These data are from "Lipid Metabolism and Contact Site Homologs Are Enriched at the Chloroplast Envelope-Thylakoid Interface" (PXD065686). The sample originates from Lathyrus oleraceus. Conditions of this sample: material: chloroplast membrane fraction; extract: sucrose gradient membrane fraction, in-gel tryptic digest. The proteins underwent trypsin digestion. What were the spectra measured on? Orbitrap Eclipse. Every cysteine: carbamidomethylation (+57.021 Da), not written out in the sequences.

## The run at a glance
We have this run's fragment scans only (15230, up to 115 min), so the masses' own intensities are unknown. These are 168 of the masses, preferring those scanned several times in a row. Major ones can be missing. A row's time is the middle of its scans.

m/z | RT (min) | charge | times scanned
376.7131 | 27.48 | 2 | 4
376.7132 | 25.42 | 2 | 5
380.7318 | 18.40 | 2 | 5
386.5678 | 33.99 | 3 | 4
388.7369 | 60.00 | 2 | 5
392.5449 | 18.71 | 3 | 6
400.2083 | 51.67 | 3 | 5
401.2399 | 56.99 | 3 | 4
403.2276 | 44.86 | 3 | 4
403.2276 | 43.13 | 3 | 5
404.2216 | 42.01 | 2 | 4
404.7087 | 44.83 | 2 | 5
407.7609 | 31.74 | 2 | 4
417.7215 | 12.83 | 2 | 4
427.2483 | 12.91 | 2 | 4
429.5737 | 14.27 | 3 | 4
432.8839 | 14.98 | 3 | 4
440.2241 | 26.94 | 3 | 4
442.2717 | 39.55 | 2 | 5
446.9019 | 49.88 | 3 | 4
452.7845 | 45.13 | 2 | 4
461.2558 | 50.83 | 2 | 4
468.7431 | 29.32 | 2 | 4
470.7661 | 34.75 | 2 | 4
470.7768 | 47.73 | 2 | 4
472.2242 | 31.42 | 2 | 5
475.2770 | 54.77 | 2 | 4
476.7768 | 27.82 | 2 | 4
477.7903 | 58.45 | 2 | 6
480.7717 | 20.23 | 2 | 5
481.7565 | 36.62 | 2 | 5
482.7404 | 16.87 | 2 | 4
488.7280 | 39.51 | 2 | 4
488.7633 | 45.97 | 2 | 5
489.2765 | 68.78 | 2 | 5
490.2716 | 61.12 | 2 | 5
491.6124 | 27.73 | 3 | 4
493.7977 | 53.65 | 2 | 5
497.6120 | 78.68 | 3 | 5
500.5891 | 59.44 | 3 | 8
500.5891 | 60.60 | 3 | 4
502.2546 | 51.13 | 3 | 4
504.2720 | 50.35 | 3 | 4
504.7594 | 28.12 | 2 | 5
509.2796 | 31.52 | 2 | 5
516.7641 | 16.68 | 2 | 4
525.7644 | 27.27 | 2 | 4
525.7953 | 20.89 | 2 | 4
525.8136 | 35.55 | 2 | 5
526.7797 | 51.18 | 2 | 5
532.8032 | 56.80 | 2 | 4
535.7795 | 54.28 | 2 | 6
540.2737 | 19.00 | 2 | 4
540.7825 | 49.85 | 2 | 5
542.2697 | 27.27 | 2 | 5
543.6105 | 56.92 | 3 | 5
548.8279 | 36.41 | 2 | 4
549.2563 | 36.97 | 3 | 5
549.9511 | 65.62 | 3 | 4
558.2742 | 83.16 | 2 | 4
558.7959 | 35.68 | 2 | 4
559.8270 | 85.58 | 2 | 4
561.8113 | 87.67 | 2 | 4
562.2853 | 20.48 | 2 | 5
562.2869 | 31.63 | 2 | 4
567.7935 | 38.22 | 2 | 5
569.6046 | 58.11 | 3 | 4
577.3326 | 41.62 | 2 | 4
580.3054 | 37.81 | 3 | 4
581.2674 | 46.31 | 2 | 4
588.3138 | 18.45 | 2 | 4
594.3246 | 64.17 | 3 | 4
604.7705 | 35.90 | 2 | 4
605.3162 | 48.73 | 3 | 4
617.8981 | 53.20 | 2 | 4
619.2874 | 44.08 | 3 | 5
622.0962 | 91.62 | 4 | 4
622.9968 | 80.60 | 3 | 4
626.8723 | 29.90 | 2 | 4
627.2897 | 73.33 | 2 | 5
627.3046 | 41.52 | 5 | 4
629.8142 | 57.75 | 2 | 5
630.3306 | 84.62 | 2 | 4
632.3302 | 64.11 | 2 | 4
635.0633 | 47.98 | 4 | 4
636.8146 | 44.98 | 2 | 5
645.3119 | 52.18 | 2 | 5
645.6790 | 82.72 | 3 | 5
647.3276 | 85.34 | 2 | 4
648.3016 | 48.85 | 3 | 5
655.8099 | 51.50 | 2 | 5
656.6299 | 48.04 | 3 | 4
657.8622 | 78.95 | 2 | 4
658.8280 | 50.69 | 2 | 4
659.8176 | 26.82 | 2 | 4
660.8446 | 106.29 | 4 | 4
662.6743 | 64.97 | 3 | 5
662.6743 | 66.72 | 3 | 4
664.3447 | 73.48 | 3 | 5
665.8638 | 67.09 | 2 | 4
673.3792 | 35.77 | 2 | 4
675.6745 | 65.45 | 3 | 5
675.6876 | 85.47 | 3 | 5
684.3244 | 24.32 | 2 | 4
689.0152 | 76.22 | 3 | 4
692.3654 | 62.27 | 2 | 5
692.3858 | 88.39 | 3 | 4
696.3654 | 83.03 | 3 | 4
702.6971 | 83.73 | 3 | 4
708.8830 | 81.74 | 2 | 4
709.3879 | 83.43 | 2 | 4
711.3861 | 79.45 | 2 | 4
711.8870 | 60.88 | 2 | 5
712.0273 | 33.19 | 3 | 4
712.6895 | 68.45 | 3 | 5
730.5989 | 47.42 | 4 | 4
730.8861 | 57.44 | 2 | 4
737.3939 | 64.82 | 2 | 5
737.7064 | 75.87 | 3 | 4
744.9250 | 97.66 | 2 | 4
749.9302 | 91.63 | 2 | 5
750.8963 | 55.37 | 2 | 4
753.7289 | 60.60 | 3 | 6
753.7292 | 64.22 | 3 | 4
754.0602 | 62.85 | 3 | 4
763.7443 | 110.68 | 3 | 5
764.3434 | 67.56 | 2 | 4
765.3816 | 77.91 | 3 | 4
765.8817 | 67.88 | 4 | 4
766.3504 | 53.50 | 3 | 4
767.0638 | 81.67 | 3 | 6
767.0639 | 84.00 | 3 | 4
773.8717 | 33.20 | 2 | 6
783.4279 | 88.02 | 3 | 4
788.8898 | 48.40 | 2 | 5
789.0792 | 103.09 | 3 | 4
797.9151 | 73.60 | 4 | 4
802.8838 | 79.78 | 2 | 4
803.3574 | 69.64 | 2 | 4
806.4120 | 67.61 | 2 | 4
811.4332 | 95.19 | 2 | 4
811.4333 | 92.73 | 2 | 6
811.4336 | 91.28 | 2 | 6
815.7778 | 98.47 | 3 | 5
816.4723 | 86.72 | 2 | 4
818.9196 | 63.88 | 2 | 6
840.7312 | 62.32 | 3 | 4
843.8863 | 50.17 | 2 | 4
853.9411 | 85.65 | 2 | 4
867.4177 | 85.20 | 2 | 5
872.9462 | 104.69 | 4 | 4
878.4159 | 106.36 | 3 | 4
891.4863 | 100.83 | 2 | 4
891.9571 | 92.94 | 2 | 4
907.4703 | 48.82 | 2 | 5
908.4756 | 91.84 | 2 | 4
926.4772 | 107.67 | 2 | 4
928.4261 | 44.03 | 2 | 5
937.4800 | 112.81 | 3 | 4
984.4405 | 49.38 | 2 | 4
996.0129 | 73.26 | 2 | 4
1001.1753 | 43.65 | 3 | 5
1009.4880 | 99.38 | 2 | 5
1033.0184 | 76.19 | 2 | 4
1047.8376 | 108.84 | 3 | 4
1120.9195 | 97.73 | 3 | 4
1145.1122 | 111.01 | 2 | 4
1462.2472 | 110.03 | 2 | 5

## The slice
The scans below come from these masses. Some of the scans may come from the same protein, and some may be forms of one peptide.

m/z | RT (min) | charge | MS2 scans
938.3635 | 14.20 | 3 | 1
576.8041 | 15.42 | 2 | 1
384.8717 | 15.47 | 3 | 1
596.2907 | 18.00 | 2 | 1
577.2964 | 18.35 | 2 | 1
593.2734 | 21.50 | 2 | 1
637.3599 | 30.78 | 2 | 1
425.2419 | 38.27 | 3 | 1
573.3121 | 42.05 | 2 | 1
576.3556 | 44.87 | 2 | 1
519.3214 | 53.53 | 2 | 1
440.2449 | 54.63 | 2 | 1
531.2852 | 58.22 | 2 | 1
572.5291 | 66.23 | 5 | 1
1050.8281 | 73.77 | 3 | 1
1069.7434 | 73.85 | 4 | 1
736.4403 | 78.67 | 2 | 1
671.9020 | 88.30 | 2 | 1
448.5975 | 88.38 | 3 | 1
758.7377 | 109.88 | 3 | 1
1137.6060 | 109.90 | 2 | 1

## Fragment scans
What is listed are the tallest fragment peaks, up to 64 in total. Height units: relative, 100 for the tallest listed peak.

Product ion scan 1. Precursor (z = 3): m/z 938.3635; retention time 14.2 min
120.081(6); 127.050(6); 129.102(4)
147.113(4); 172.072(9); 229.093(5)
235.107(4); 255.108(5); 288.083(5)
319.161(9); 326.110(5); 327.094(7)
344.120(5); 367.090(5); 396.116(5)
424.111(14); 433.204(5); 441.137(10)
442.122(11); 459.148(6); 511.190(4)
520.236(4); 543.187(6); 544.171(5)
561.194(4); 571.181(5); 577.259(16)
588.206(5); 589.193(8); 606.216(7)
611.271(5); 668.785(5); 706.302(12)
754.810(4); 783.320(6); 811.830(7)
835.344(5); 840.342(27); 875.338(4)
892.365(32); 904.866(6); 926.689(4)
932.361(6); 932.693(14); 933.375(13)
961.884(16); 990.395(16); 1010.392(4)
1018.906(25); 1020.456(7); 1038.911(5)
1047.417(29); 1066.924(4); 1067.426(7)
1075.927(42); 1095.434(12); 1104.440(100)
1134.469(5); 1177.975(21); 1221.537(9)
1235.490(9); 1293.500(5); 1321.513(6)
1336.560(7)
Fragment annotation: 147.113 y1 | 319.161 y3 | 433.204 y4 | 520.236 y5 | 577.259 y6 | 706.302 y7 | 835.344 y8 | 892.365 y9 | 1020.456 y10 | 1221.537 y12 | 611.271 y12++ | 1336.560 y13 | 668.785 y13++ | 754.810 y15++ | 783.320 y16++ | 811.830 y17++ | 840.342 y18++ | 904.866 y19++ | 933.375 y20++ | 961.884 y21++ | 990.395 y22++ | 1018.906 y23++ | 1047.417 y24++ | 1075.927 y25++ | 1104.440 y26++ | 1177.975 y27++ | 1235.490 y28++ | 1321.513 y30++ | 172.072 b2 | 229.093 b3 | 344.120 b4 | 459.148 b5 | 606.216 b6 | 129.102 y1-H2O | 875.338 y9-NH3 | 1010.392 y23-NH3++ | 1038.911 y24-NH3++ | 1066.924 y25-H2O++ | 1095.434 y26-H2O++ | 326.110 b4-H2O | 327.094 b4-NH3 | 441.137 b5-H2O | 442.122 b5-NH3 | 588.206 b6-H2O | 589.193 b6-NH3 | 932.361 prec-H2O+++ | 932.693 prec-NH3+++ | 288.083 internal GDD | 120.081 F immonium | 1067.426 y25-H2O++ 13C
Sequences that fit:
* GNGDDFGGGGGGGEGGGGDDSNKGEEGSNGDK (99%)
Protein: Protein FATTY ACID EXPORT 2, chloroplastic (KIW84_040727, A0A9D5AQ56)

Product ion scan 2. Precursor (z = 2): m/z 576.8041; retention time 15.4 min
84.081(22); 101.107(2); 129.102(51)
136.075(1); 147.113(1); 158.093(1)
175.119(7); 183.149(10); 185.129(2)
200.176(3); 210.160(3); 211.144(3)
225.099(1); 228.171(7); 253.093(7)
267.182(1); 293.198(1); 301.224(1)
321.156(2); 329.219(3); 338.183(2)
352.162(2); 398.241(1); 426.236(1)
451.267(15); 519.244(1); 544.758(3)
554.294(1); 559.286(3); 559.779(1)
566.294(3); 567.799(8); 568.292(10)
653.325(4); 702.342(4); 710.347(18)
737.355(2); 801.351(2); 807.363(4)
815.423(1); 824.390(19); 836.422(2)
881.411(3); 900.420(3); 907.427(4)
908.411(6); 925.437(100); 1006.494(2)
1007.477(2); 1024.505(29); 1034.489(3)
Fragment annotation: 175.119 y1 | 338.183 y2 | 451.267 y3 | 566.294 y4 | 653.325 y5 | 710.347 y6 | 824.390 y7 | 925.437 y8 | 1024.505 y9 | 228.171 b2 | 329.219 b3 | 702.342 b7 | 815.423 b8 | 158.093 y1-NH3 | 321.156 y2-NH3 | 807.363 y7-NH3 | 907.427 y8-H2O | 908.411 y8-NH3 | 1006.494 y9-H2O | 1007.477 y9-NH3 | 210.160 b2-H2O | 211.144 b2-NH3 | 426.236 b4-NH3 | 101.107 a1 | 200.176 a2 | 301.224 a3 | 567.799 prec-H2O++ | 568.292 prec-NH3++ | 84.081 K-NH3 immonium | 136.075 Y immonium
Sequences that fit:
* KVTNGSDLYR (99%)
Protein: Protease Do-like 1 (KIW84_011471, A0A9D5GUQ2)

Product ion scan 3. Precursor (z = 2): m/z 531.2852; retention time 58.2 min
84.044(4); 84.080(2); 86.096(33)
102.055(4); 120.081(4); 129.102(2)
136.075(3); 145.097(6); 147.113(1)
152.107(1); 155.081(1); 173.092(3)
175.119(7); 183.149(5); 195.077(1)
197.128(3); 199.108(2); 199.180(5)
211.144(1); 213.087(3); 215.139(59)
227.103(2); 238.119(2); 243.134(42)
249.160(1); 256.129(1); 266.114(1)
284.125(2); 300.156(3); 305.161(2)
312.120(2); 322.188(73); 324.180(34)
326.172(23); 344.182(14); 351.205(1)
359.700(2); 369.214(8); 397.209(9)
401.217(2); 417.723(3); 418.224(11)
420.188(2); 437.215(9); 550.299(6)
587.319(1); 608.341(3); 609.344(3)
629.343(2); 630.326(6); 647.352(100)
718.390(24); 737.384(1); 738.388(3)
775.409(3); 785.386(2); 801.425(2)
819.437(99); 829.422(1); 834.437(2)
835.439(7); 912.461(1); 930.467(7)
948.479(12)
Fragment annotation: 175.119 y1 | 322.188 y2 | 437.215 y3 | 550.299 y4 | 647.352 y5 | 324.180 y5++ | 718.390 y6 | 359.700 y6++ | 819.437 y7 | 948.479 y8 | 243.134 b2 | 344.182 b3 | 305.161 y2-NH3 | 420.188 y3-NH3 | 629.343 y5-H2O | 630.326 y5-NH3 | 801.425 y7-H2O | 401.217 y7-H2O++ | 930.467 y8-H2O | 326.172 b3-H2O | 397.209 b4-H2O | 215.139 a2 | 145.097 internal TA-CO | 155.081 internal TA-H2O | 173.092 internal TA | 183.149 internal PI-CO | 211.144 internal PI | 84.044 E-H2O immonium | 86.096 L/I immonium | 102.055 E immonium | 120.081 F immonium
Sequences that fit:
* LETAPIDFR (99%)
Protein: Cytochrome c oxidase subunit 6b-1 (KIW84_022221, A0A9D4YBY6)

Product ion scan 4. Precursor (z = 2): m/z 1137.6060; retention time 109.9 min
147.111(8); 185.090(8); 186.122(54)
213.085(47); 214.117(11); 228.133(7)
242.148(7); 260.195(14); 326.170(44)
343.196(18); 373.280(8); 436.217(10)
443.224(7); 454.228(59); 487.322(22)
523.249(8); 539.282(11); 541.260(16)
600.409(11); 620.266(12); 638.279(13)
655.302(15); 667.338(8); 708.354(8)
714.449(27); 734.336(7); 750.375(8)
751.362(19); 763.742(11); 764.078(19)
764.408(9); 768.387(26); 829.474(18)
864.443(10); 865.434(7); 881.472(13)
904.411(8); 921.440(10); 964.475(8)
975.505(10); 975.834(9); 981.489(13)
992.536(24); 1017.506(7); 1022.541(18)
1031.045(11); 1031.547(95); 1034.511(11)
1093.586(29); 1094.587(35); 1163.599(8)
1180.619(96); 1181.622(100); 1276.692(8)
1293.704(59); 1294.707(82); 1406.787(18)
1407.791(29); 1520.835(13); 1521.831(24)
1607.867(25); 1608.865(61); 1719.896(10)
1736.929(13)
Fragment annotation: 147.111 y1 | 260.195 y2 | 373.280 y3 | 487.322 y4 | 600.409 y5 | 714.449 y6 | 829.474 y7 | 992.536 y8 | 1093.586 y9 | 1180.619 y10 | 1293.704 y11 | 1406.787 y12 | 1520.835 y13 | 1607.867 y14 | 1031.045 y18++ | 214.117 b2 | 539.282 b5 | 667.338 b6 | 981.489 b9 | 1094.587 b10 | 1181.622 b11 | 975.505 y8-NH3 | 1276.692 y11-NH3 | 1022.541 y18-NH3++ | 964.475 b9-NH3 | 1163.599 b11-H2O | 186.122 a2 | 185.090 internal PD-CO | 213.085 internal PD | 228.133 internal NL | 242.148 internal LQ | 326.170 internal PDL | 443.224 internal LQSN | 454.228 internal PDLQ | 541.260 internal PDLQS | 655.302 internal PDLQSN | 1294.707 y11 13C | 1407.791 y12 13C
Sequences that fit:
* NVPDLQSNLLSTYDNLNLLK (99%)
Protein: Zinc metalloprotease egy2 (KIW84_021136, A0A9D4YCN1)

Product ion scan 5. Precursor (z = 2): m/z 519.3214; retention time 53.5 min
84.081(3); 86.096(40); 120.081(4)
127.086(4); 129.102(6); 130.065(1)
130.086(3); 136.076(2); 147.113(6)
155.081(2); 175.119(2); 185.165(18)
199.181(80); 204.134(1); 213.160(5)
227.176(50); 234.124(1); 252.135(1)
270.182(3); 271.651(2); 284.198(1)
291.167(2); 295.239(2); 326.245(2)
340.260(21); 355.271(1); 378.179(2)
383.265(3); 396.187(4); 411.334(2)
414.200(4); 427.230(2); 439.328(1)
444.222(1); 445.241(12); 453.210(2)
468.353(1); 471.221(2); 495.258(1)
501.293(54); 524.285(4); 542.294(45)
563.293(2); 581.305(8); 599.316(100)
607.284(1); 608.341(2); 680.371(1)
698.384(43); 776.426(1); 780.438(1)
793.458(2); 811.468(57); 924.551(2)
Fragment annotation: 147.113 y1 | 204.134 y2 | 291.167 y3 | 445.241 y5 | 542.294 y6 | 271.651 y6++ | 599.316 y7 | 698.384 y8 | 811.468 y9 | 924.551 y10 | 227.176 b2 | 340.260 b3 | 439.328 b4 | 129.102 y1-H2O | 130.086 y1-NH3 | 427.230 y5-H2O | 524.285 y6-H2O | 581.305 y7-H2O | 680.371 y8-H2O | 793.458 y9-H2O | 199.181 a2 | 411.334 a4 | 127.086 internal GP-CO | 155.081 internal GP | 185.165 internal LV-CO | 213.160 internal LV | 252.135 internal GPP | 270.182 internal LVG | 326.245 internal ILV | 383.265 internal ILVG | 396.187 internal PPGSG | 84.081 K-NH3 immonium | 86.096 L/I immonium
Sequences that fit:
* LILVGPPGSGK (99%)
Protein: adenylate kinase (KIW84_042018, A0A9D5AS10)

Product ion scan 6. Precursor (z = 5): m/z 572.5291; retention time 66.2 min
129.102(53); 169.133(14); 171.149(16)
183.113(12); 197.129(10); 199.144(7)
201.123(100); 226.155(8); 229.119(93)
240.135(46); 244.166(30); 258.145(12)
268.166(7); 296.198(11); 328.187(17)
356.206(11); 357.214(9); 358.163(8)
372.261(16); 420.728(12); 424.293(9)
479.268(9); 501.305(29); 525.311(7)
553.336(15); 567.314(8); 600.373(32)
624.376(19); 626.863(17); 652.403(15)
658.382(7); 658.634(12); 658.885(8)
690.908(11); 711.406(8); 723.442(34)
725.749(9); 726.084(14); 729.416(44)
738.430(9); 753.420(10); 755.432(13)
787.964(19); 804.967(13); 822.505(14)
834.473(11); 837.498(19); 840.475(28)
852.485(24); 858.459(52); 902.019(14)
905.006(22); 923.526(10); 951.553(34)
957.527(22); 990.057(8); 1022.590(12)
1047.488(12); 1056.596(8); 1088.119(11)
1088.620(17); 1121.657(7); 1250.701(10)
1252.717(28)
Fragment annotation: 244.166 y2 | 372.261 y3 | 501.305 y4 | 600.373 y5 | 729.416 y6 | 858.459 y7 | 957.527 y8 | 479.268 y8++ | 1056.596 y9 | 1252.717 y11 | 626.863 y11++ | 690.908 y12++ | 755.432 y13++ | 804.967 y14++ | 905.006 y16++ | 990.057 y18++ | 1088.119 y20++ | 725.749 y20+++ | 229.119 b2 | 328.187 b3 | 951.553 b9 | 1250.701 b12 | 852.485 b16++ | 902.019 b17++ | 129.102 y1-H2O | 226.155 y2-H2O | 711.406 y6-H2O | 356.206 y6-H2O++ | 420.728 y7-H2O++ | 201.123 a2 | 169.133 internal PV-CO | 171.149 internal VV-CO | 197.129 internal PV | 199.144 internal VV | 240.135 internal EK-H2O | 258.145 internal EK | 268.166 internal PVA | 296.198 internal PVV | 357.214 internal VEK | 358.163 internal VEE | 424.293 internal KPVV | 567.314 internal PVAVEA | 726.084 y20+++ 13C | 1088.620 y20++ 13C
Sequences that fit:
* VEVVEKPVAVEAVEKPVVVEEVEKPK (99%)
Protein: Cytochrome c oxidase subunit 6b-1 (KIW84_022221, A0A9D4YBY6)

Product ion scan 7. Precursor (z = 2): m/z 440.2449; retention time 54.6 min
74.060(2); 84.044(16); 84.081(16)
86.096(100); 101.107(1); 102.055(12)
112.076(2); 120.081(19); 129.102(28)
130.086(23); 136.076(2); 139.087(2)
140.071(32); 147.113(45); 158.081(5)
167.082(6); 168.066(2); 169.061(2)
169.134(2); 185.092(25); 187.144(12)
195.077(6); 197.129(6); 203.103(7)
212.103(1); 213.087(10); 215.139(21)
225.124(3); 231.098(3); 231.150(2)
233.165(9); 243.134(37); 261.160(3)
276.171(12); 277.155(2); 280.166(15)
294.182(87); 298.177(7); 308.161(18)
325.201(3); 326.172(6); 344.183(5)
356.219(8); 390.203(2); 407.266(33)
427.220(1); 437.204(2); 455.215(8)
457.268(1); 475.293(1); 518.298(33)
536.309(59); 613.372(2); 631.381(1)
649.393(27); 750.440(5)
Fragment annotation: 147.113 y1 | 294.182 y2 | 407.266 y3 | 536.309 y4 | 649.393 y5 | 325.201 y5++ | 750.440 y6 | 231.098 b2 | 344.183 b3 | 129.102 y1-H2O | 130.086 y1-NH3 | 276.171 y2-H2O | 277.155 y2-NH3 | 518.298 y4-H2O | 631.381 y5-H2O | 213.087 b2-H2O | 326.172 b3-H2O | 455.215 b4-H2O | 102.055 a1 | 203.103 a2 | 187.144 internal TI-CO | 197.129 internal TI-H2O | 215.139 internal TI | 225.124 internal IE-H2O | 233.165 internal IF-CO | 243.134 internal IE | 261.160 internal IF | 356.219 internal IEI | 390.203 internal EIF | 457.268 internal TIEI | 74.060 T immonium | 84.044 E-H2O immonium | 84.081 K-NH3 immonium | 86.096 L/I immonium | 101.107 K immonium | 120.081 F immonium
Sequences that fit:
* ETIEIFK (99%)
Protein: Zinc metalloprotease egy2 (KIW84_021136, A0A9D4YCN1)

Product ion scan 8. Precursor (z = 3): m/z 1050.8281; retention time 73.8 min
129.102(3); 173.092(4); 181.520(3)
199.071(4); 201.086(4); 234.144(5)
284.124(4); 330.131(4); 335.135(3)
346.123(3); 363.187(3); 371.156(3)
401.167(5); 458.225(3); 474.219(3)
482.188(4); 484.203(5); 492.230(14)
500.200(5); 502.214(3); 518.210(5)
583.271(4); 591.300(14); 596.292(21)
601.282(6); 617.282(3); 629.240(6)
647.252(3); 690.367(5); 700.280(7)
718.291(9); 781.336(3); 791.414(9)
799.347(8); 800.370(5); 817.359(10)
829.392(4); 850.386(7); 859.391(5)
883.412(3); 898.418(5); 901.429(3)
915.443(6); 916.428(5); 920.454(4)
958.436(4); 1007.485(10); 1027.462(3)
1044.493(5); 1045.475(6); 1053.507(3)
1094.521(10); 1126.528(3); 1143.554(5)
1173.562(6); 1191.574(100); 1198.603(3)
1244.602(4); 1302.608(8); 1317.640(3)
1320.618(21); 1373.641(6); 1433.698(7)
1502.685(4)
Fragment annotation: 234.144 y2 | 363.187 y3 | 492.230 y4 | 591.300 y5 | 690.367 y6 | 791.414 y7 | 920.454 y8 | 1007.485 y9 | 1094.521 y10 | 1191.574 y11 | 596.292 y11++ | 1320.618 y12 | 1433.698 y13 | 1053.507 y19++ | 201.086 b2 | 518.210 b5 | 647.252 b6 | 718.291 b7 | 817.359 b8 | 916.428 b9 | 1045.475 b10 | 1173.562 b11 | 1244.602 b12 | 1373.641 b13 | 1502.685 b14 | 859.391 b16++ | 129.102 y1-H2O | 474.219 y4-H2O | 1302.608 y12-H2O | 1044.493 y19-H2O++ | 284.124 b3-H2O | 371.156 b4-H2O | 500.200 b5-H2O | 629.240 b6-H2O | 700.280 b7-H2O | 799.347 b8-H2O | 898.418 b9-H2O | 1027.462 b10-H2O | 850.386 b16-H2O++ | 173.092 a2 | 330.131 internal EEA | 346.123 internal SEE | 401.167 internal EPSS | 458.225 internal EKAE | 502.214 internal PSSET | 601.282 internal PSSETV
Sequences that fit:
* EATSEEAVVEKAEENTLEPSSETVVEESK (99%)
Protein: Cytochrome c oxidase subunit 6b-1 (KIW84_022221, A0A9D4YBY6)

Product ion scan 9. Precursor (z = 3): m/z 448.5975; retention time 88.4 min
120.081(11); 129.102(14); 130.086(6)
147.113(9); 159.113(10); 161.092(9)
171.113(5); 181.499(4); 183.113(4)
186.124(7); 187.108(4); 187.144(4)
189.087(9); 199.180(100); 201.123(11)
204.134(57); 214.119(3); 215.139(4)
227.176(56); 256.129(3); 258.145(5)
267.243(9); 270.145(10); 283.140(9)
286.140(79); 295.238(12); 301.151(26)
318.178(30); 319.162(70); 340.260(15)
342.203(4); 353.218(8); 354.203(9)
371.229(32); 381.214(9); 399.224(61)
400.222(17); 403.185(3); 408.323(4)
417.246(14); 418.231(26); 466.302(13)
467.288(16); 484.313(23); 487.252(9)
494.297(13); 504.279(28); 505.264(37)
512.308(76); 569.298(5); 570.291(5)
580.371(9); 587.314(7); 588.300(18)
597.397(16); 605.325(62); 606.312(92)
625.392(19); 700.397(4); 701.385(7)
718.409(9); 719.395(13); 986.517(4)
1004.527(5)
Fragment annotation: 147.113 y1 | 204.134 y2 | 319.162 y3 | 418.231 y4 | 505.264 y5 | 606.312 y6 | 719.395 y7 | 1004.527 y10 | 227.176 b2 | 340.260 b3 | 512.308 b5 | 625.392 b6 | 129.102 y1-H2O | 130.086 y1-NH3 | 186.124 y2-H2O | 187.108 y2-NH3 | 301.151 y3-H2O | 400.222 y4-H2O | 487.252 y5-H2O | 588.300 y6-H2O | 701.385 y7-H2O | 986.517 y10-H2O | 494.297 b5-H2O | 199.180 a2 | 484.313 a5 | 597.397 a6 | 161.092 internal TS-CO | 171.113 internal LG | 187.144 internal IT-CO | 189.087 internal TS | 215.139 internal IT | 286.140 internal LGD | 342.203 internal DII | 399.224 internal ILGD | 403.185 internal TSVN(deam)
Sequences that fit:
* LILGDIITSVN(deam)GK (90%)
Protein: Protease Do-like 1 (KIW84_011471, A0A9D5GUQ2)

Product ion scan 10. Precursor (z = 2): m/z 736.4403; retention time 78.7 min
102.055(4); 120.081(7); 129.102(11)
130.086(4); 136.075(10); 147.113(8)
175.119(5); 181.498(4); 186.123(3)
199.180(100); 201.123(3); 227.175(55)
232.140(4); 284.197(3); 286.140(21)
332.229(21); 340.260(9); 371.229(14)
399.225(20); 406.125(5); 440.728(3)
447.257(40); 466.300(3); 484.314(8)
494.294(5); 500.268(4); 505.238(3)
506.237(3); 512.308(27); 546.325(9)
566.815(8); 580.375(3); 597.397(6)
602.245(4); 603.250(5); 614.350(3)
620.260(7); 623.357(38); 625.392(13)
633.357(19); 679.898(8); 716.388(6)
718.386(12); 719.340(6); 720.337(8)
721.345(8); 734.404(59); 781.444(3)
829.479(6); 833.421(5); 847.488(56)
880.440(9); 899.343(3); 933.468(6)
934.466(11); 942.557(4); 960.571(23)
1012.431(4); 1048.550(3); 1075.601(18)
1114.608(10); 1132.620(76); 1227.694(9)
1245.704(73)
Against scan 9, this peptide measures about 128.10 Da heavier. Recurring here: scan 9's b2, b3, b5, b6 and y1. Shifted by that mass: scan 9's y2 to 332.229 (y3 here), y3 to 447.257 (y4 here), y4 to 546.325 (y5 here), y5 to 633.357 (y6 here), y6 to 734.404 (y7 here).
Fragment annotation: 147.113 y1 | 332.229 y3 | 447.257 y4 | 546.325 y5 | 633.357 y6 | 734.404 y7 | 847.488 y8 | 960.571 y9 | 1075.601 y10 | 1132.620 y11 | 566.815 y11++ | 1245.704 y12 | 623.357 y12++ | 679.898 y13++ | 227.175 b2 | 340.260 b3 | 512.308 b5 | 625.392 b6 | 129.102 y1-H2O | 130.086 y1-NH3 | 716.388 y7-H2O | 829.479 y8-H2O | 942.557 y9-H2O | 1114.608 y11-H2O | 1227.694 y12-H2O | 614.350 y12-H2O++ | 494.294 b5-H2O | 199.180 a2 | 484.314 a5 | 597.397 a6 | 186.123 internal GK | 284.197 internal ILG | 286.140 internal LGD | 399.225 internal ILGD
Sequences that fit:
* LILGDIITSVN(deam)GKK (99%)
Protein: Protease Do-like 1 (KIW84_011471, A0A9D5GUQ2)

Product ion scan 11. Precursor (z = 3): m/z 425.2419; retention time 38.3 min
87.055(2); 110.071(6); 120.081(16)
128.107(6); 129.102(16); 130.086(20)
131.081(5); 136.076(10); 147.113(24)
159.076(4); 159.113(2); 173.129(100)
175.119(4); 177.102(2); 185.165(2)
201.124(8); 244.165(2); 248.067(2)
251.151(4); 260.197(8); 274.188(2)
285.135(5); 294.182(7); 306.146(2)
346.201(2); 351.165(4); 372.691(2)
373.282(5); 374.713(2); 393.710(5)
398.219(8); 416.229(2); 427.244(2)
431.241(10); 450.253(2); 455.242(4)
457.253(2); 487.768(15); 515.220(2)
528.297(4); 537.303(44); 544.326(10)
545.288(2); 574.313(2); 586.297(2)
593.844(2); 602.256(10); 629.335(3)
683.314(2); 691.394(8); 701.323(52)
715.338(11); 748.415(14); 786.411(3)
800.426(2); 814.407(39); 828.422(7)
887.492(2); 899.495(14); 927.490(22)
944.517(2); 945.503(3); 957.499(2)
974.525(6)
Fragment annotation: 147.113 y1 | 260.197 y2 | 373.282 y3 | 887.492 y7 | 974.525 y8 | 487.768 y8++ | 537.303 y9++ | 593.844 y10++ | 201.124 b2 | 786.411 b7 | 393.710 b7++ | 129.102 y1-H2O | 130.086 y1-NH3 | 957.499 y8-NH3 | 528.297 y9-H2O++ | 173.129 a2 | 457.253 internal VSNR | 515.220 internal NRQ(deam)D | 87.055 N immonium
Sequences that fit:
* SIVSNRQ(deam)DLLK (55%)
* SIVSN(deam)RQDLLK (45%)
Protein: Zinc metalloprotease egy2 (KIW84_021136, A0A9D4YCN1)

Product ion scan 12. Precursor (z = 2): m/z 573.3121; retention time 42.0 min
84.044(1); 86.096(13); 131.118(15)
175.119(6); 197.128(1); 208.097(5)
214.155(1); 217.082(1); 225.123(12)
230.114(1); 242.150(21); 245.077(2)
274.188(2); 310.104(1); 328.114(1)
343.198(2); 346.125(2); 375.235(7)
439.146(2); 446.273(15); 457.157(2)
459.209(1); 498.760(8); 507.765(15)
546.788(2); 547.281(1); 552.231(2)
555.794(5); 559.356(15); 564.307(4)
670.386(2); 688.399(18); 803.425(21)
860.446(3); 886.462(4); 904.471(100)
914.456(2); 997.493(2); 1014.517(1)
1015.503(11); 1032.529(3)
Fragment annotation: 175.119 y1 | 274.188 y2 | 375.235 y3 | 446.273 y4 | 559.356 y5 | 688.399 y6 | 803.425 y7 | 904.471 y8 | 1032.529 y9 | 242.150 b2 | 343.198 b3 | 670.386 y6-H2O | 886.462 y8-H2O | 1014.517 y9-H2O | 1015.503 y9-NH3 | 507.765 y9-H2O++ | 225.123 b2-NH3 | 214.155 a2 | 564.307 prec-H2O++ | 217.082 internal TD | 230.114 internal QT | 245.077 internal DE | 328.114 internal TDE-H2O | 346.125 internal TDE | 459.209 internal TDEL | 84.044 E-H2O immonium | 86.096 L/I immonium
Sequences that fit:
* LQTDELATVR (99%)
Protein: Protease Do-like 1 (KIW84_011471, A0A9D5GUQ2)

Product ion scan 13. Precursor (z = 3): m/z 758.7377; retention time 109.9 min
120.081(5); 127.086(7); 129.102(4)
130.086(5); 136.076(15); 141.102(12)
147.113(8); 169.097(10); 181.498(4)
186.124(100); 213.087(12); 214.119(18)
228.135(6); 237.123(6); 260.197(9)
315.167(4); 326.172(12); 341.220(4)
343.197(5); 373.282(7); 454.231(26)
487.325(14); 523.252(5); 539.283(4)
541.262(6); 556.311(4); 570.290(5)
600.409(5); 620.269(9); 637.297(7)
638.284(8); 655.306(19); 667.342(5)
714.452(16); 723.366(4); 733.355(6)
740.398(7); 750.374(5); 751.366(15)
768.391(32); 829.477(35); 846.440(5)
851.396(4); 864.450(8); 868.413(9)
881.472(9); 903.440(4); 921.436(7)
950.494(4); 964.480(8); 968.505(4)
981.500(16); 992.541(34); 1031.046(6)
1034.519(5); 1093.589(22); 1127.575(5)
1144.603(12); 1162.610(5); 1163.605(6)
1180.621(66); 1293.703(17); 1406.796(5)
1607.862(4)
Same neutral mass as scan 4, in a different charge state and at about the same time. Recurring here: scan 4's y7, y8, y9, y10, y11, y12, y14 and y18++.
Fragment annotation: 147.113 y1 | 260.197 y2 | 373.282 y3 | 487.325 y4 | 600.409 y5 | 714.452 y6 | 829.477 y7 | 992.541 y8 | 1093.589 y9 | 1180.621 y10 | 1293.703 y11 | 1406.796 y12 | 1607.862 y14 | 1031.046 y18++ | 214.119 b2 | 539.283 b5 | 667.342 b6 | 868.413 b8 | 981.500 b9 | 129.102 y1-H2O | 130.086 y1-NH3 | 1162.610 y10-H2O | 851.396 b8-NH3 | 964.480 b9-NH3 | 1163.605 b11-H2O | 186.124 a2 | 213.087 internal PD | 228.135 internal NL | 315.167 internal SNL | 326.172 internal PDL | 341.220 internal NLL | 454.231 internal PDLQ | 541.262 internal PDLQS | 655.306 internal PDLQSN | 136.076 Y immonium
Sequences that fit:
* NVPDLQSNLLSTYDNLNLLK (99%)
Protein: Zinc metalloprotease egy2 (KIW84_021136, A0A9D4YCN1)

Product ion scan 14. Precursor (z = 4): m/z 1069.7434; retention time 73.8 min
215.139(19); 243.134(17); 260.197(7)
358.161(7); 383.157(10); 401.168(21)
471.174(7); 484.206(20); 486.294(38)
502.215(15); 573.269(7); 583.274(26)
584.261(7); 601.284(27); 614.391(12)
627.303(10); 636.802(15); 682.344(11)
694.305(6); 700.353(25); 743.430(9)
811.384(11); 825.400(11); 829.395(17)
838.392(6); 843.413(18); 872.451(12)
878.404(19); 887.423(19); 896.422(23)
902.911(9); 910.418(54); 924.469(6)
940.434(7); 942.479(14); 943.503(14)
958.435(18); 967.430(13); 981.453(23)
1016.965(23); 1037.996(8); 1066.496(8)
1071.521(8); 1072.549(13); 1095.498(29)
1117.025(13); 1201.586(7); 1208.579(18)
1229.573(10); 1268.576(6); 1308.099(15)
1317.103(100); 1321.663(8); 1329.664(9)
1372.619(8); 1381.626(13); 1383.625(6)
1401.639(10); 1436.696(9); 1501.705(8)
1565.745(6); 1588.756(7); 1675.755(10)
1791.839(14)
Fragment annotation: 260.197 y2 | 486.294 y4 | 614.391 y5 | 743.430 y6 | 943.503 y8 | 1072.549 y9 | 1201.586 y10 | 1329.664 y11 | 1501.705 y13 | 1675.755 y15 | 838.392 y15++ | 902.911 y16++ | 967.430 y17++ | 1016.965 y18++ | 1066.496 y19++ | 1117.025 y20++ | 1268.576 y23++ | 1317.103 y24++ | 878.404 y24+++ | 1381.626 y25++ | 243.134 b2 | 843.413 b8 | 942.479 b9 | 1071.521 b10 | 1401.639 b13 | 958.435 y17-H2O++ | 1308.099 y24-H2O++ | 1372.619 y25-H2O++ | 825.400 b8-H2O | 924.469 b9-H2O | 1383.625 b13-H2O | 215.139 a2 | 358.161 internal VEE | 401.168 internal EPSS | 502.215 internal PSSET | 601.284 internal PSSETV
Sequences that fit:
* LEPSSETVVEESNLEPSSETVVEESSGDQEEAEEKPEIK (99%)
Protein: Cytochrome c oxidase subunit 6b-1 (KIW84_022221, A0A9D4YBY6)

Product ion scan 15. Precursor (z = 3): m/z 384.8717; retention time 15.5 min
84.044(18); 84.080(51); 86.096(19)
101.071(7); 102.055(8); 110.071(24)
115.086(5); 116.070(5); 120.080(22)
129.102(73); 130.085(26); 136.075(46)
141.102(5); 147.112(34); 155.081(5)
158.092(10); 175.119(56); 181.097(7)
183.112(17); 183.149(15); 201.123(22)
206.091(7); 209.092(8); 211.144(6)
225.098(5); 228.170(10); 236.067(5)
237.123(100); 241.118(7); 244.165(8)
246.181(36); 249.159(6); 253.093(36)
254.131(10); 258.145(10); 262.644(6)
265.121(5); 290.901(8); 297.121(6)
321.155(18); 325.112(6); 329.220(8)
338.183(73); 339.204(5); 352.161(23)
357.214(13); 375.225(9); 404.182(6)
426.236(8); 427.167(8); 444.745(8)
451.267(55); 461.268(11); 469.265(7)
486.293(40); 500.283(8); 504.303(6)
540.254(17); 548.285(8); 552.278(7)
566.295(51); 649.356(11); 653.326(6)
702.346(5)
Same neutral mass as scan 2, at another charge and at about the same time. The peaks in common include scan 2's b2, b3, b7, y1, y2, y3, y4 and y5.
Fragment annotation: 175.119 y1 | 338.183 y2 | 451.267 y3 | 566.295 y4 | 653.326 y5 | 228.170 b2 | 329.220 b3 | 500.283 b5 | 702.346 b7 | 158.092 y1-NH3 | 321.155 y2-NH3 | 548.285 y4-H2O | 404.182 y7-NH3++ | 211.144 b2-NH3 | 426.236 b4-NH3 | 84.080 K-NH3 immonium | 86.096 L/I immonium | 136.075 Y immonium
Sequences that fit:
* KVTNGSDLYR (99%)
Protein: Protease Do-like 1 (KIW84_011471, A0A9D5GUQ2)

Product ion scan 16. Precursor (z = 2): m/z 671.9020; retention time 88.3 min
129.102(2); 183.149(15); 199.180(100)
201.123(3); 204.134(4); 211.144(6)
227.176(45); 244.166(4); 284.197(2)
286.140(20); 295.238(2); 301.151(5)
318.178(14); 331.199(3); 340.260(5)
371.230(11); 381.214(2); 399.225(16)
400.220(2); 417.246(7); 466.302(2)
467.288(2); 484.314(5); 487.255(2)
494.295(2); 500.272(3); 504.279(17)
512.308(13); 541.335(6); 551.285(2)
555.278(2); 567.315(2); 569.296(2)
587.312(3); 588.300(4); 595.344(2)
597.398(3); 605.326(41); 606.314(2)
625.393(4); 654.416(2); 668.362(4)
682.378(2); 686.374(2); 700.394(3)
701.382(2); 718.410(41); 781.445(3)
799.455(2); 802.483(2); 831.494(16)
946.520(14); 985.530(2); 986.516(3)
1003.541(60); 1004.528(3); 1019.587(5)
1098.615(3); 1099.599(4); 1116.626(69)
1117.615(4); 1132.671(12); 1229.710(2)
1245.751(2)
Compared with scan 9, the neutral mass is about 0.98 Da lighter. Shared peaks include scan 9's b2, b3, b5, b6 and y2. Shifted by that mass: scan 9's y3 to 318.178, y4 to 417.246, y5 to 504.279, y6 to 605.326, y7 to 718.410.
Fragment annotation: 204.134 y2 | 318.178 y3 | 417.246 y4 | 504.279 y5 | 605.326 y6 | 718.410 y7 | 831.494 y8 | 946.520 y9 | 1003.541 y10 | 1116.626 y11 | 1229.710 y12 | 227.176 b2 | 340.260 b3 | 512.308 b5 | 625.393 b6 | 129.102 y1-H2O | 301.151 y3-NH3 | 400.220 y4-NH3 | 487.255 y5-NH3 | 587.312 y6-H2O | 588.300 y6-NH3 | 700.394 y7-H2O | 701.382 y7-NH3 | 985.530 y10-H2O | 986.516 y10-NH3 | 1098.615 y11-H2O | 1099.599 y11-NH3 | 494.295 b5-H2O | 199.180 a2 | 484.314 a5 | 597.398 a6 | 284.197 internal ILG | 286.140 internal LGD | 399.225 internal ILGD
Sequences that fit:
* LILGDIITSVNGK (99%)
Protein: Protease Do-like 1 (KIW84_011471, A0A9D5GUQ2)

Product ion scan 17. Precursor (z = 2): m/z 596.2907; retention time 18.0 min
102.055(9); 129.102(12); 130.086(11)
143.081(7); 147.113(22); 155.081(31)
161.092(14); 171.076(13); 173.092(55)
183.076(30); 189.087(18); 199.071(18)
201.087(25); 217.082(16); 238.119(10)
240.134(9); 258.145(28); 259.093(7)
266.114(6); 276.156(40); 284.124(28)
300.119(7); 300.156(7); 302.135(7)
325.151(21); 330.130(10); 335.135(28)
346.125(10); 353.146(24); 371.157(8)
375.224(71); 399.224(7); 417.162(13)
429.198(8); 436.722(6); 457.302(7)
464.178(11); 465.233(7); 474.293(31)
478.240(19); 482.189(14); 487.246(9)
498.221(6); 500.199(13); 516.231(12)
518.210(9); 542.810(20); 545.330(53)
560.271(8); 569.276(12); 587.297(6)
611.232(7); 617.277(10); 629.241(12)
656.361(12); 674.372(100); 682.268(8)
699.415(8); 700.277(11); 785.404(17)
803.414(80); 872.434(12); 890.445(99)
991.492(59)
Fragment annotation: 147.113 y1 | 276.156 y2 | 375.224 y3 | 474.293 y4 | 545.330 y5 | 674.372 y6 | 803.414 y7 | 890.445 y8 | 991.492 y9 | 201.087 b2 | 302.135 b3 | 518.210 b5 | 129.102 y1-H2O | 130.086 y1-NH3 | 258.145 y2-H2O | 656.361 y6-H2O | 785.404 y7-H2O | 872.434 y8-H2O | 436.722 y8-H2O++ | 487.246 y9-H2O++ | 183.076 b2-H2O | 284.124 b3-H2O | 371.157 b4-H2O | 500.199 b5-H2O | 629.241 b6-H2O | 700.277 b7-H2O | 102.055 a1 | 173.092 a2 | 161.092 internal TS-CO | 171.076 internal TS-H2O | 189.087 internal TS | 199.071 internal SE-H2O | 217.082 internal SE | 259.093 internal EE | 300.156 internal EAV | 330.130 internal EEA | 346.125 internal SEE | 399.224 internal EAVV | 417.162 internal SEEA | 429.198 internal EEAV
Sequences that fit:
* EATSEEAVVEK (99%)
Protein: Cytochrome c oxidase subunit 6b-1 (KIW84_022221, A0A9D4YBY6)

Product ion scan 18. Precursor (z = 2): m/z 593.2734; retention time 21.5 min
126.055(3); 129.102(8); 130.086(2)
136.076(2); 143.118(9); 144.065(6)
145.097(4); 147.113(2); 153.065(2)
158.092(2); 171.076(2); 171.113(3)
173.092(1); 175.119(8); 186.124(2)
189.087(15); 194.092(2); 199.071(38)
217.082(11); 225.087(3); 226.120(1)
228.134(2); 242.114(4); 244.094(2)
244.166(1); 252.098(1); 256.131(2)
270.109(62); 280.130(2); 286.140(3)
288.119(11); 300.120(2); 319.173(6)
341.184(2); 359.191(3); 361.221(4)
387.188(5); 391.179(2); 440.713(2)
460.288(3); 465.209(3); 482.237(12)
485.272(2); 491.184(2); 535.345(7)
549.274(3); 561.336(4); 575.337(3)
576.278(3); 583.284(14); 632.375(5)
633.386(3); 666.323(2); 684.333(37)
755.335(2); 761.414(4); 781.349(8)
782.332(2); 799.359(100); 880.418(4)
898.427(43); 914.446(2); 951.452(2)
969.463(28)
Fragment annotation: 175.119 y1 | 319.173 y3 | 482.237 y4 | 583.284 y5 | 684.333 y6 | 799.359 y7 | 898.427 y8 | 969.463 y9 | 217.082 b2 | 288.119 b3 | 387.188 b4 | 158.092 y1-NH3 | 465.209 y4-NH3 | 666.323 y6-H2O | 781.349 y7-H2O | 782.332 y7-NH3 | 391.179 y7-H2O++ | 880.418 y8-H2O | 440.713 y8-H2O++ | 951.452 y9-H2O | 199.071 b2-H2O | 270.109 b3-H2O | 189.087 a2 | 359.191 a4 | 143.118 internal AV-CO | 145.097 internal TA-CO | 171.113 internal AV | 173.092 internal TA | 286.140 internal AVD | 136.076 Y immonium
Sequences that fit:
* DTAVDTTYGSR (99%)
Protein: Uncharacterized protein (KIW84_025146, A0A9D4YID1)

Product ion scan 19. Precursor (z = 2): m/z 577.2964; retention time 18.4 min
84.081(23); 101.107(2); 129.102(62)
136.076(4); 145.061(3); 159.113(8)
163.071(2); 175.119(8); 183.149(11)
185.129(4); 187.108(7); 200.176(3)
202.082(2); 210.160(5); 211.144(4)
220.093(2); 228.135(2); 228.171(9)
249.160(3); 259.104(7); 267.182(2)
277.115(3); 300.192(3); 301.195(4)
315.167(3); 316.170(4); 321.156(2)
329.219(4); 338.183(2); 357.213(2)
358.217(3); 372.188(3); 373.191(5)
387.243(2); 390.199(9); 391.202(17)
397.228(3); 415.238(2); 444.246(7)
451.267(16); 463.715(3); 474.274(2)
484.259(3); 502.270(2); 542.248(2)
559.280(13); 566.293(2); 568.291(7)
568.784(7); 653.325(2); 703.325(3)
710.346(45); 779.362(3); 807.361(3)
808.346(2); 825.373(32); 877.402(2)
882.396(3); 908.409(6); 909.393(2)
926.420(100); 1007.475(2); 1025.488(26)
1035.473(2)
Compared with scan 2, the neutral mass is about 0.98 Da heavier. Shared peaks include that scan's b2, b3, y1, y2, y3, y4, y5 and y6. Shifted by that mass: that scan's b7 to 703.325, y7 to 825.373, y8 to 926.420, y9 to 1025.488.
Fragment annotation: 175.119 y1 | 338.183 y2 | 451.267 y3 | 566.293 y4 | 653.325 y5 | 710.346 y6 | 825.373 y7 | 926.420 y8 | 463.715 y8++ | 1025.488 y9 | 228.171 b2 | 329.219 b3 | 444.246 b4 | 703.325 b7 | 321.156 y2-NH3 | 807.361 y7-H2O | 808.346 y7-NH3 | 908.409 y8-H2O | 909.393 y8-NH3 | 1007.475 y9-H2O | 210.160 b2-H2O | 211.144 b2-NH3 | 101.107 a1 | 200.176 a2 | 568.291 prec-H2O++ | 568.784 prec-NH3++ | 145.061 internal GS | 84.081 K-NH3 immonium | 136.076 Y immonium
Sequences that fit:
* KVTN(deam)GSDLYR (99%)
Protein: Protease Do-like 1 (KIW84_011471, A0A9D5GUQ2)

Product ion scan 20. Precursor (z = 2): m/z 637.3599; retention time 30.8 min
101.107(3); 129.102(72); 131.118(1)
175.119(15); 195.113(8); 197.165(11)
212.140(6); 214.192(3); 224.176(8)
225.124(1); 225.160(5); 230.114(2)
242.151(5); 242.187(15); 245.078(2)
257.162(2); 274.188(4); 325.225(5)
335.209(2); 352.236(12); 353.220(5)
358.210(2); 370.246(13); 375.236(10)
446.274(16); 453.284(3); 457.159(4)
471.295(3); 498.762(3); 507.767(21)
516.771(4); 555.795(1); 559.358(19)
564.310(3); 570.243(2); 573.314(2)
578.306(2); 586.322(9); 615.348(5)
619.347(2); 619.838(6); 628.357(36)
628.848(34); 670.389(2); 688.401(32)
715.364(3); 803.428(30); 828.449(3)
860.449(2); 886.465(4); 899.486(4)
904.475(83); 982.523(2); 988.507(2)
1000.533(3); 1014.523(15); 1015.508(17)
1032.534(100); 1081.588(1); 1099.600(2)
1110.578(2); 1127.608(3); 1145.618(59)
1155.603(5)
Compared with scan 12, this peptide measures about 128.10 Da heavier. Recurring here: that scan's y2, y3, y4, y5, y6, y7, y8 and y9. Moved by the same mass: that scan's b2 to 370.246 (b3 here), b3 to 471.295 (b4 here).
Fragment annotation: 175.119 y1 | 274.188 y2 | 375.236 y3 | 446.274 y4 | 559.358 y5 | 688.401 y6 | 803.428 y7 | 904.475 y8 | 1032.534 y9 | 516.771 y9++ | 1145.618 y10 | 573.314 y10++ | 242.187 b2 | 370.246 b3 | 471.295 b4 | 586.322 b5 | 715.364 b6 | 828.449 b7 | 899.486 b8 | 1000.533 b9 | 1099.600 b10 | 257.162 y2-NH3 | 358.210 y3-NH3 | 670.389 y6-H2O | 886.465 y8-H2O | 1014.523 y9-H2O | 1015.508 y9-NH3 | 507.767 y9-H2O++ | 1127.608 y10-H2O | 564.310 y10-H2O++ | 224.176 b2-H2O | 225.160 b2-NH3 | 352.236 b3-H2O | 353.220 b3-NH3 | 453.284 b4-H2O | 982.523 b9-H2O | 1081.588 b10-H2O | 101.107 a1 | 214.192 a2 | 628.357 prec-H2O++ | 628.848 prec-NH3++ | 230.114 internal QT | 242.151 internal LQ | 245.078 internal DE
Sequences that fit:
* KLQTDELATVR (99%)
Protein: Protease Do-like 1 (KIW84_011471, A0A9D5GUQ2)

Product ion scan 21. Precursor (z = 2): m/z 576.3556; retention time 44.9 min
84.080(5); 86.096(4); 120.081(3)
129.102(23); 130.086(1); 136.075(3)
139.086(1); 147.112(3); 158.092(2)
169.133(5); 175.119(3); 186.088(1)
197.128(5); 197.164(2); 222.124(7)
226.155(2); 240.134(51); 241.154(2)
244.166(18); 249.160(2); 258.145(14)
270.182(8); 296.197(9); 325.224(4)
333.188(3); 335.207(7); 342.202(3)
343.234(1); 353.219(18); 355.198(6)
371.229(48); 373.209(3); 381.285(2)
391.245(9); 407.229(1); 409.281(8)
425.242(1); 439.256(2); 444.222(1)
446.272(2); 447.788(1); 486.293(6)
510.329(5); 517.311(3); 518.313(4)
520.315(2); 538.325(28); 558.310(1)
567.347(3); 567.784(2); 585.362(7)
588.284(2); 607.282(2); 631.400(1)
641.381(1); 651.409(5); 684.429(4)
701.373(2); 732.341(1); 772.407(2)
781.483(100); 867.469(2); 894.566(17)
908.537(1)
Fragment annotation: 147.112 y1 | 244.166 y2 | 373.209 y3 | 486.293 y4 | 585.362 y5 | 684.429 y6 | 781.483 y7 | 391.245 y7++ | 894.566 y8 | 447.788 y8++ | 258.145 b2 | 371.229 b3 | 567.347 b5 | 908.537 b8 | 129.102 y1-H2O | 130.086 y1-NH3 | 226.155 y2-H2O | 355.198 y3-H2O | 240.134 b2-H2O | 353.219 b3-H2O | 343.234 a3 | 169.133 internal PV-CO | 197.128 internal PV | 296.197 internal PVV | 342.202 internal VLE | 409.281 internal IPVV | 439.256 internal VLEP | 538.325 internal PVVLE | 84.080 K-NH3 immonium | 86.096 L/I immonium
Sequences that fit:
* EKIPVVLEPK (99%)
Protein: Protease Do-like 1 (KIW84_011471, A0A9D5GUQ2)

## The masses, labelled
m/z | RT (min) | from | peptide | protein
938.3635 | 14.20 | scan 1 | GNGDDFGGGGGGGEGGGGDDSNKGEEGSNGDK | Protein FATTY ACID EXPORT 2, chloroplastic (A0A9D5AQ56)
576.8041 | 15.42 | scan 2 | KVTNGSDLYR | Protease Do-like 1 (A0A9D5GUQ2)
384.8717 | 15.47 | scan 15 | KVTNGSDLYR | Protease Do-like 1 (A0A9D5GUQ2)
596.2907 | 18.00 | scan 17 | EATSEEAVVEK | Cytochrome c oxidase subunit 6b-1 (A0A9D4YBY6)
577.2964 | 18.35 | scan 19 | KVTN(deam)GSDLYR | Protease Do-like 1 (A0A9D5GUQ2)
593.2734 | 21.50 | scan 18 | DTAVDTTYGSR | Uncharacterized protein (A0A9D4YID1)
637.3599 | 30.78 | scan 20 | KLQTDELATVR | Protease Do-like 1 (A0A9D5GUQ2)
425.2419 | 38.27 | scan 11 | SIVSNRQ(deam)DLLK (site uncertain) | Zinc metalloprotease egy2 (A0A9D4YCN1)
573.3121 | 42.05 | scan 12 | LQTDELATVR | Protease Do-like 1 (A0A9D5GUQ2)
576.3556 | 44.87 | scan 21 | EKIPVVLEPK | Protease Do-like 1 (A0A9D5GUQ2)
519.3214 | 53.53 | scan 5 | LILVGPPGSGK | adenylate kinase (A0A9D5AS10)
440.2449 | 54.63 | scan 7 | ETIEIFK | Zinc metalloprotease egy2 (A0A9D4YCN1)
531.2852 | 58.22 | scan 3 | LETAPIDFR | Cytochrome c oxidase subunit 6b-1 (A0A9D4YBY6)
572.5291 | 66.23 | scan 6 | VEVVEKPVAVEAVEKPVVVEEVEKPK | Cytochrome c oxidase subunit 6b-1 (A0A9D4YBY6)
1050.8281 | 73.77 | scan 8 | EATSEEAVVEKAEENTLEPSSETVVEESK | Cytochrome c oxidase subunit 6b-1 (A0A9D4YBY6)
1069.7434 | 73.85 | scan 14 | LEPSSETVVEESNLEPSSETVVEESSGDQEEAEEKPEIK | Cytochrome c oxidase subunit 6b-1 (A0A9D4YBY6)
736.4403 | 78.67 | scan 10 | LILGDIITSVN(deam)GKK | Protease Do-like 1 (A0A9D5GUQ2)
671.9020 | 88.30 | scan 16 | LILGDIITSVNGK | Protease Do-like 1 (A0A9D5GUQ2)
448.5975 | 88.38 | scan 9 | LILGDIITSVN(deam)GK | Protease Do-like 1 (A0A9D5GUQ2)
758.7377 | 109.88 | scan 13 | NVPDLQSNLLSTYDNLNLLK | Zinc metalloprotease egy2 (A0A9D4YCN1)
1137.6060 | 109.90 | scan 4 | NVPDLQSNLLSTYDNLNLLK | Zinc metalloprotease egy2 (A0A9D4YCN1)

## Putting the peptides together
- Scans 2, 9, 10, 12, 15, 16, 19, 20 and 21: 6 peptides of Protease Do-like 1 (KIW84_011471, A0A9D5GUQ2). These scans cover residues 110-120, 379-401 and 423-432 of its 436 residues.
- Scans 3, 6, 8, 14 and 17: 5 peptides of Cytochrome c oxidase subunit 6b-1 (KIW84_022221, A0A9D4YBY6). These scans cover residues 24-126 of its 189 residues.
- Scans 4, 7, 11 and 13: 3 peptides of Zinc metalloprotease egy2 (KIW84_021136, A0A9D4YCN1). These scans cover residues 144-150, 251-270 and 323-333 of its 516 residues.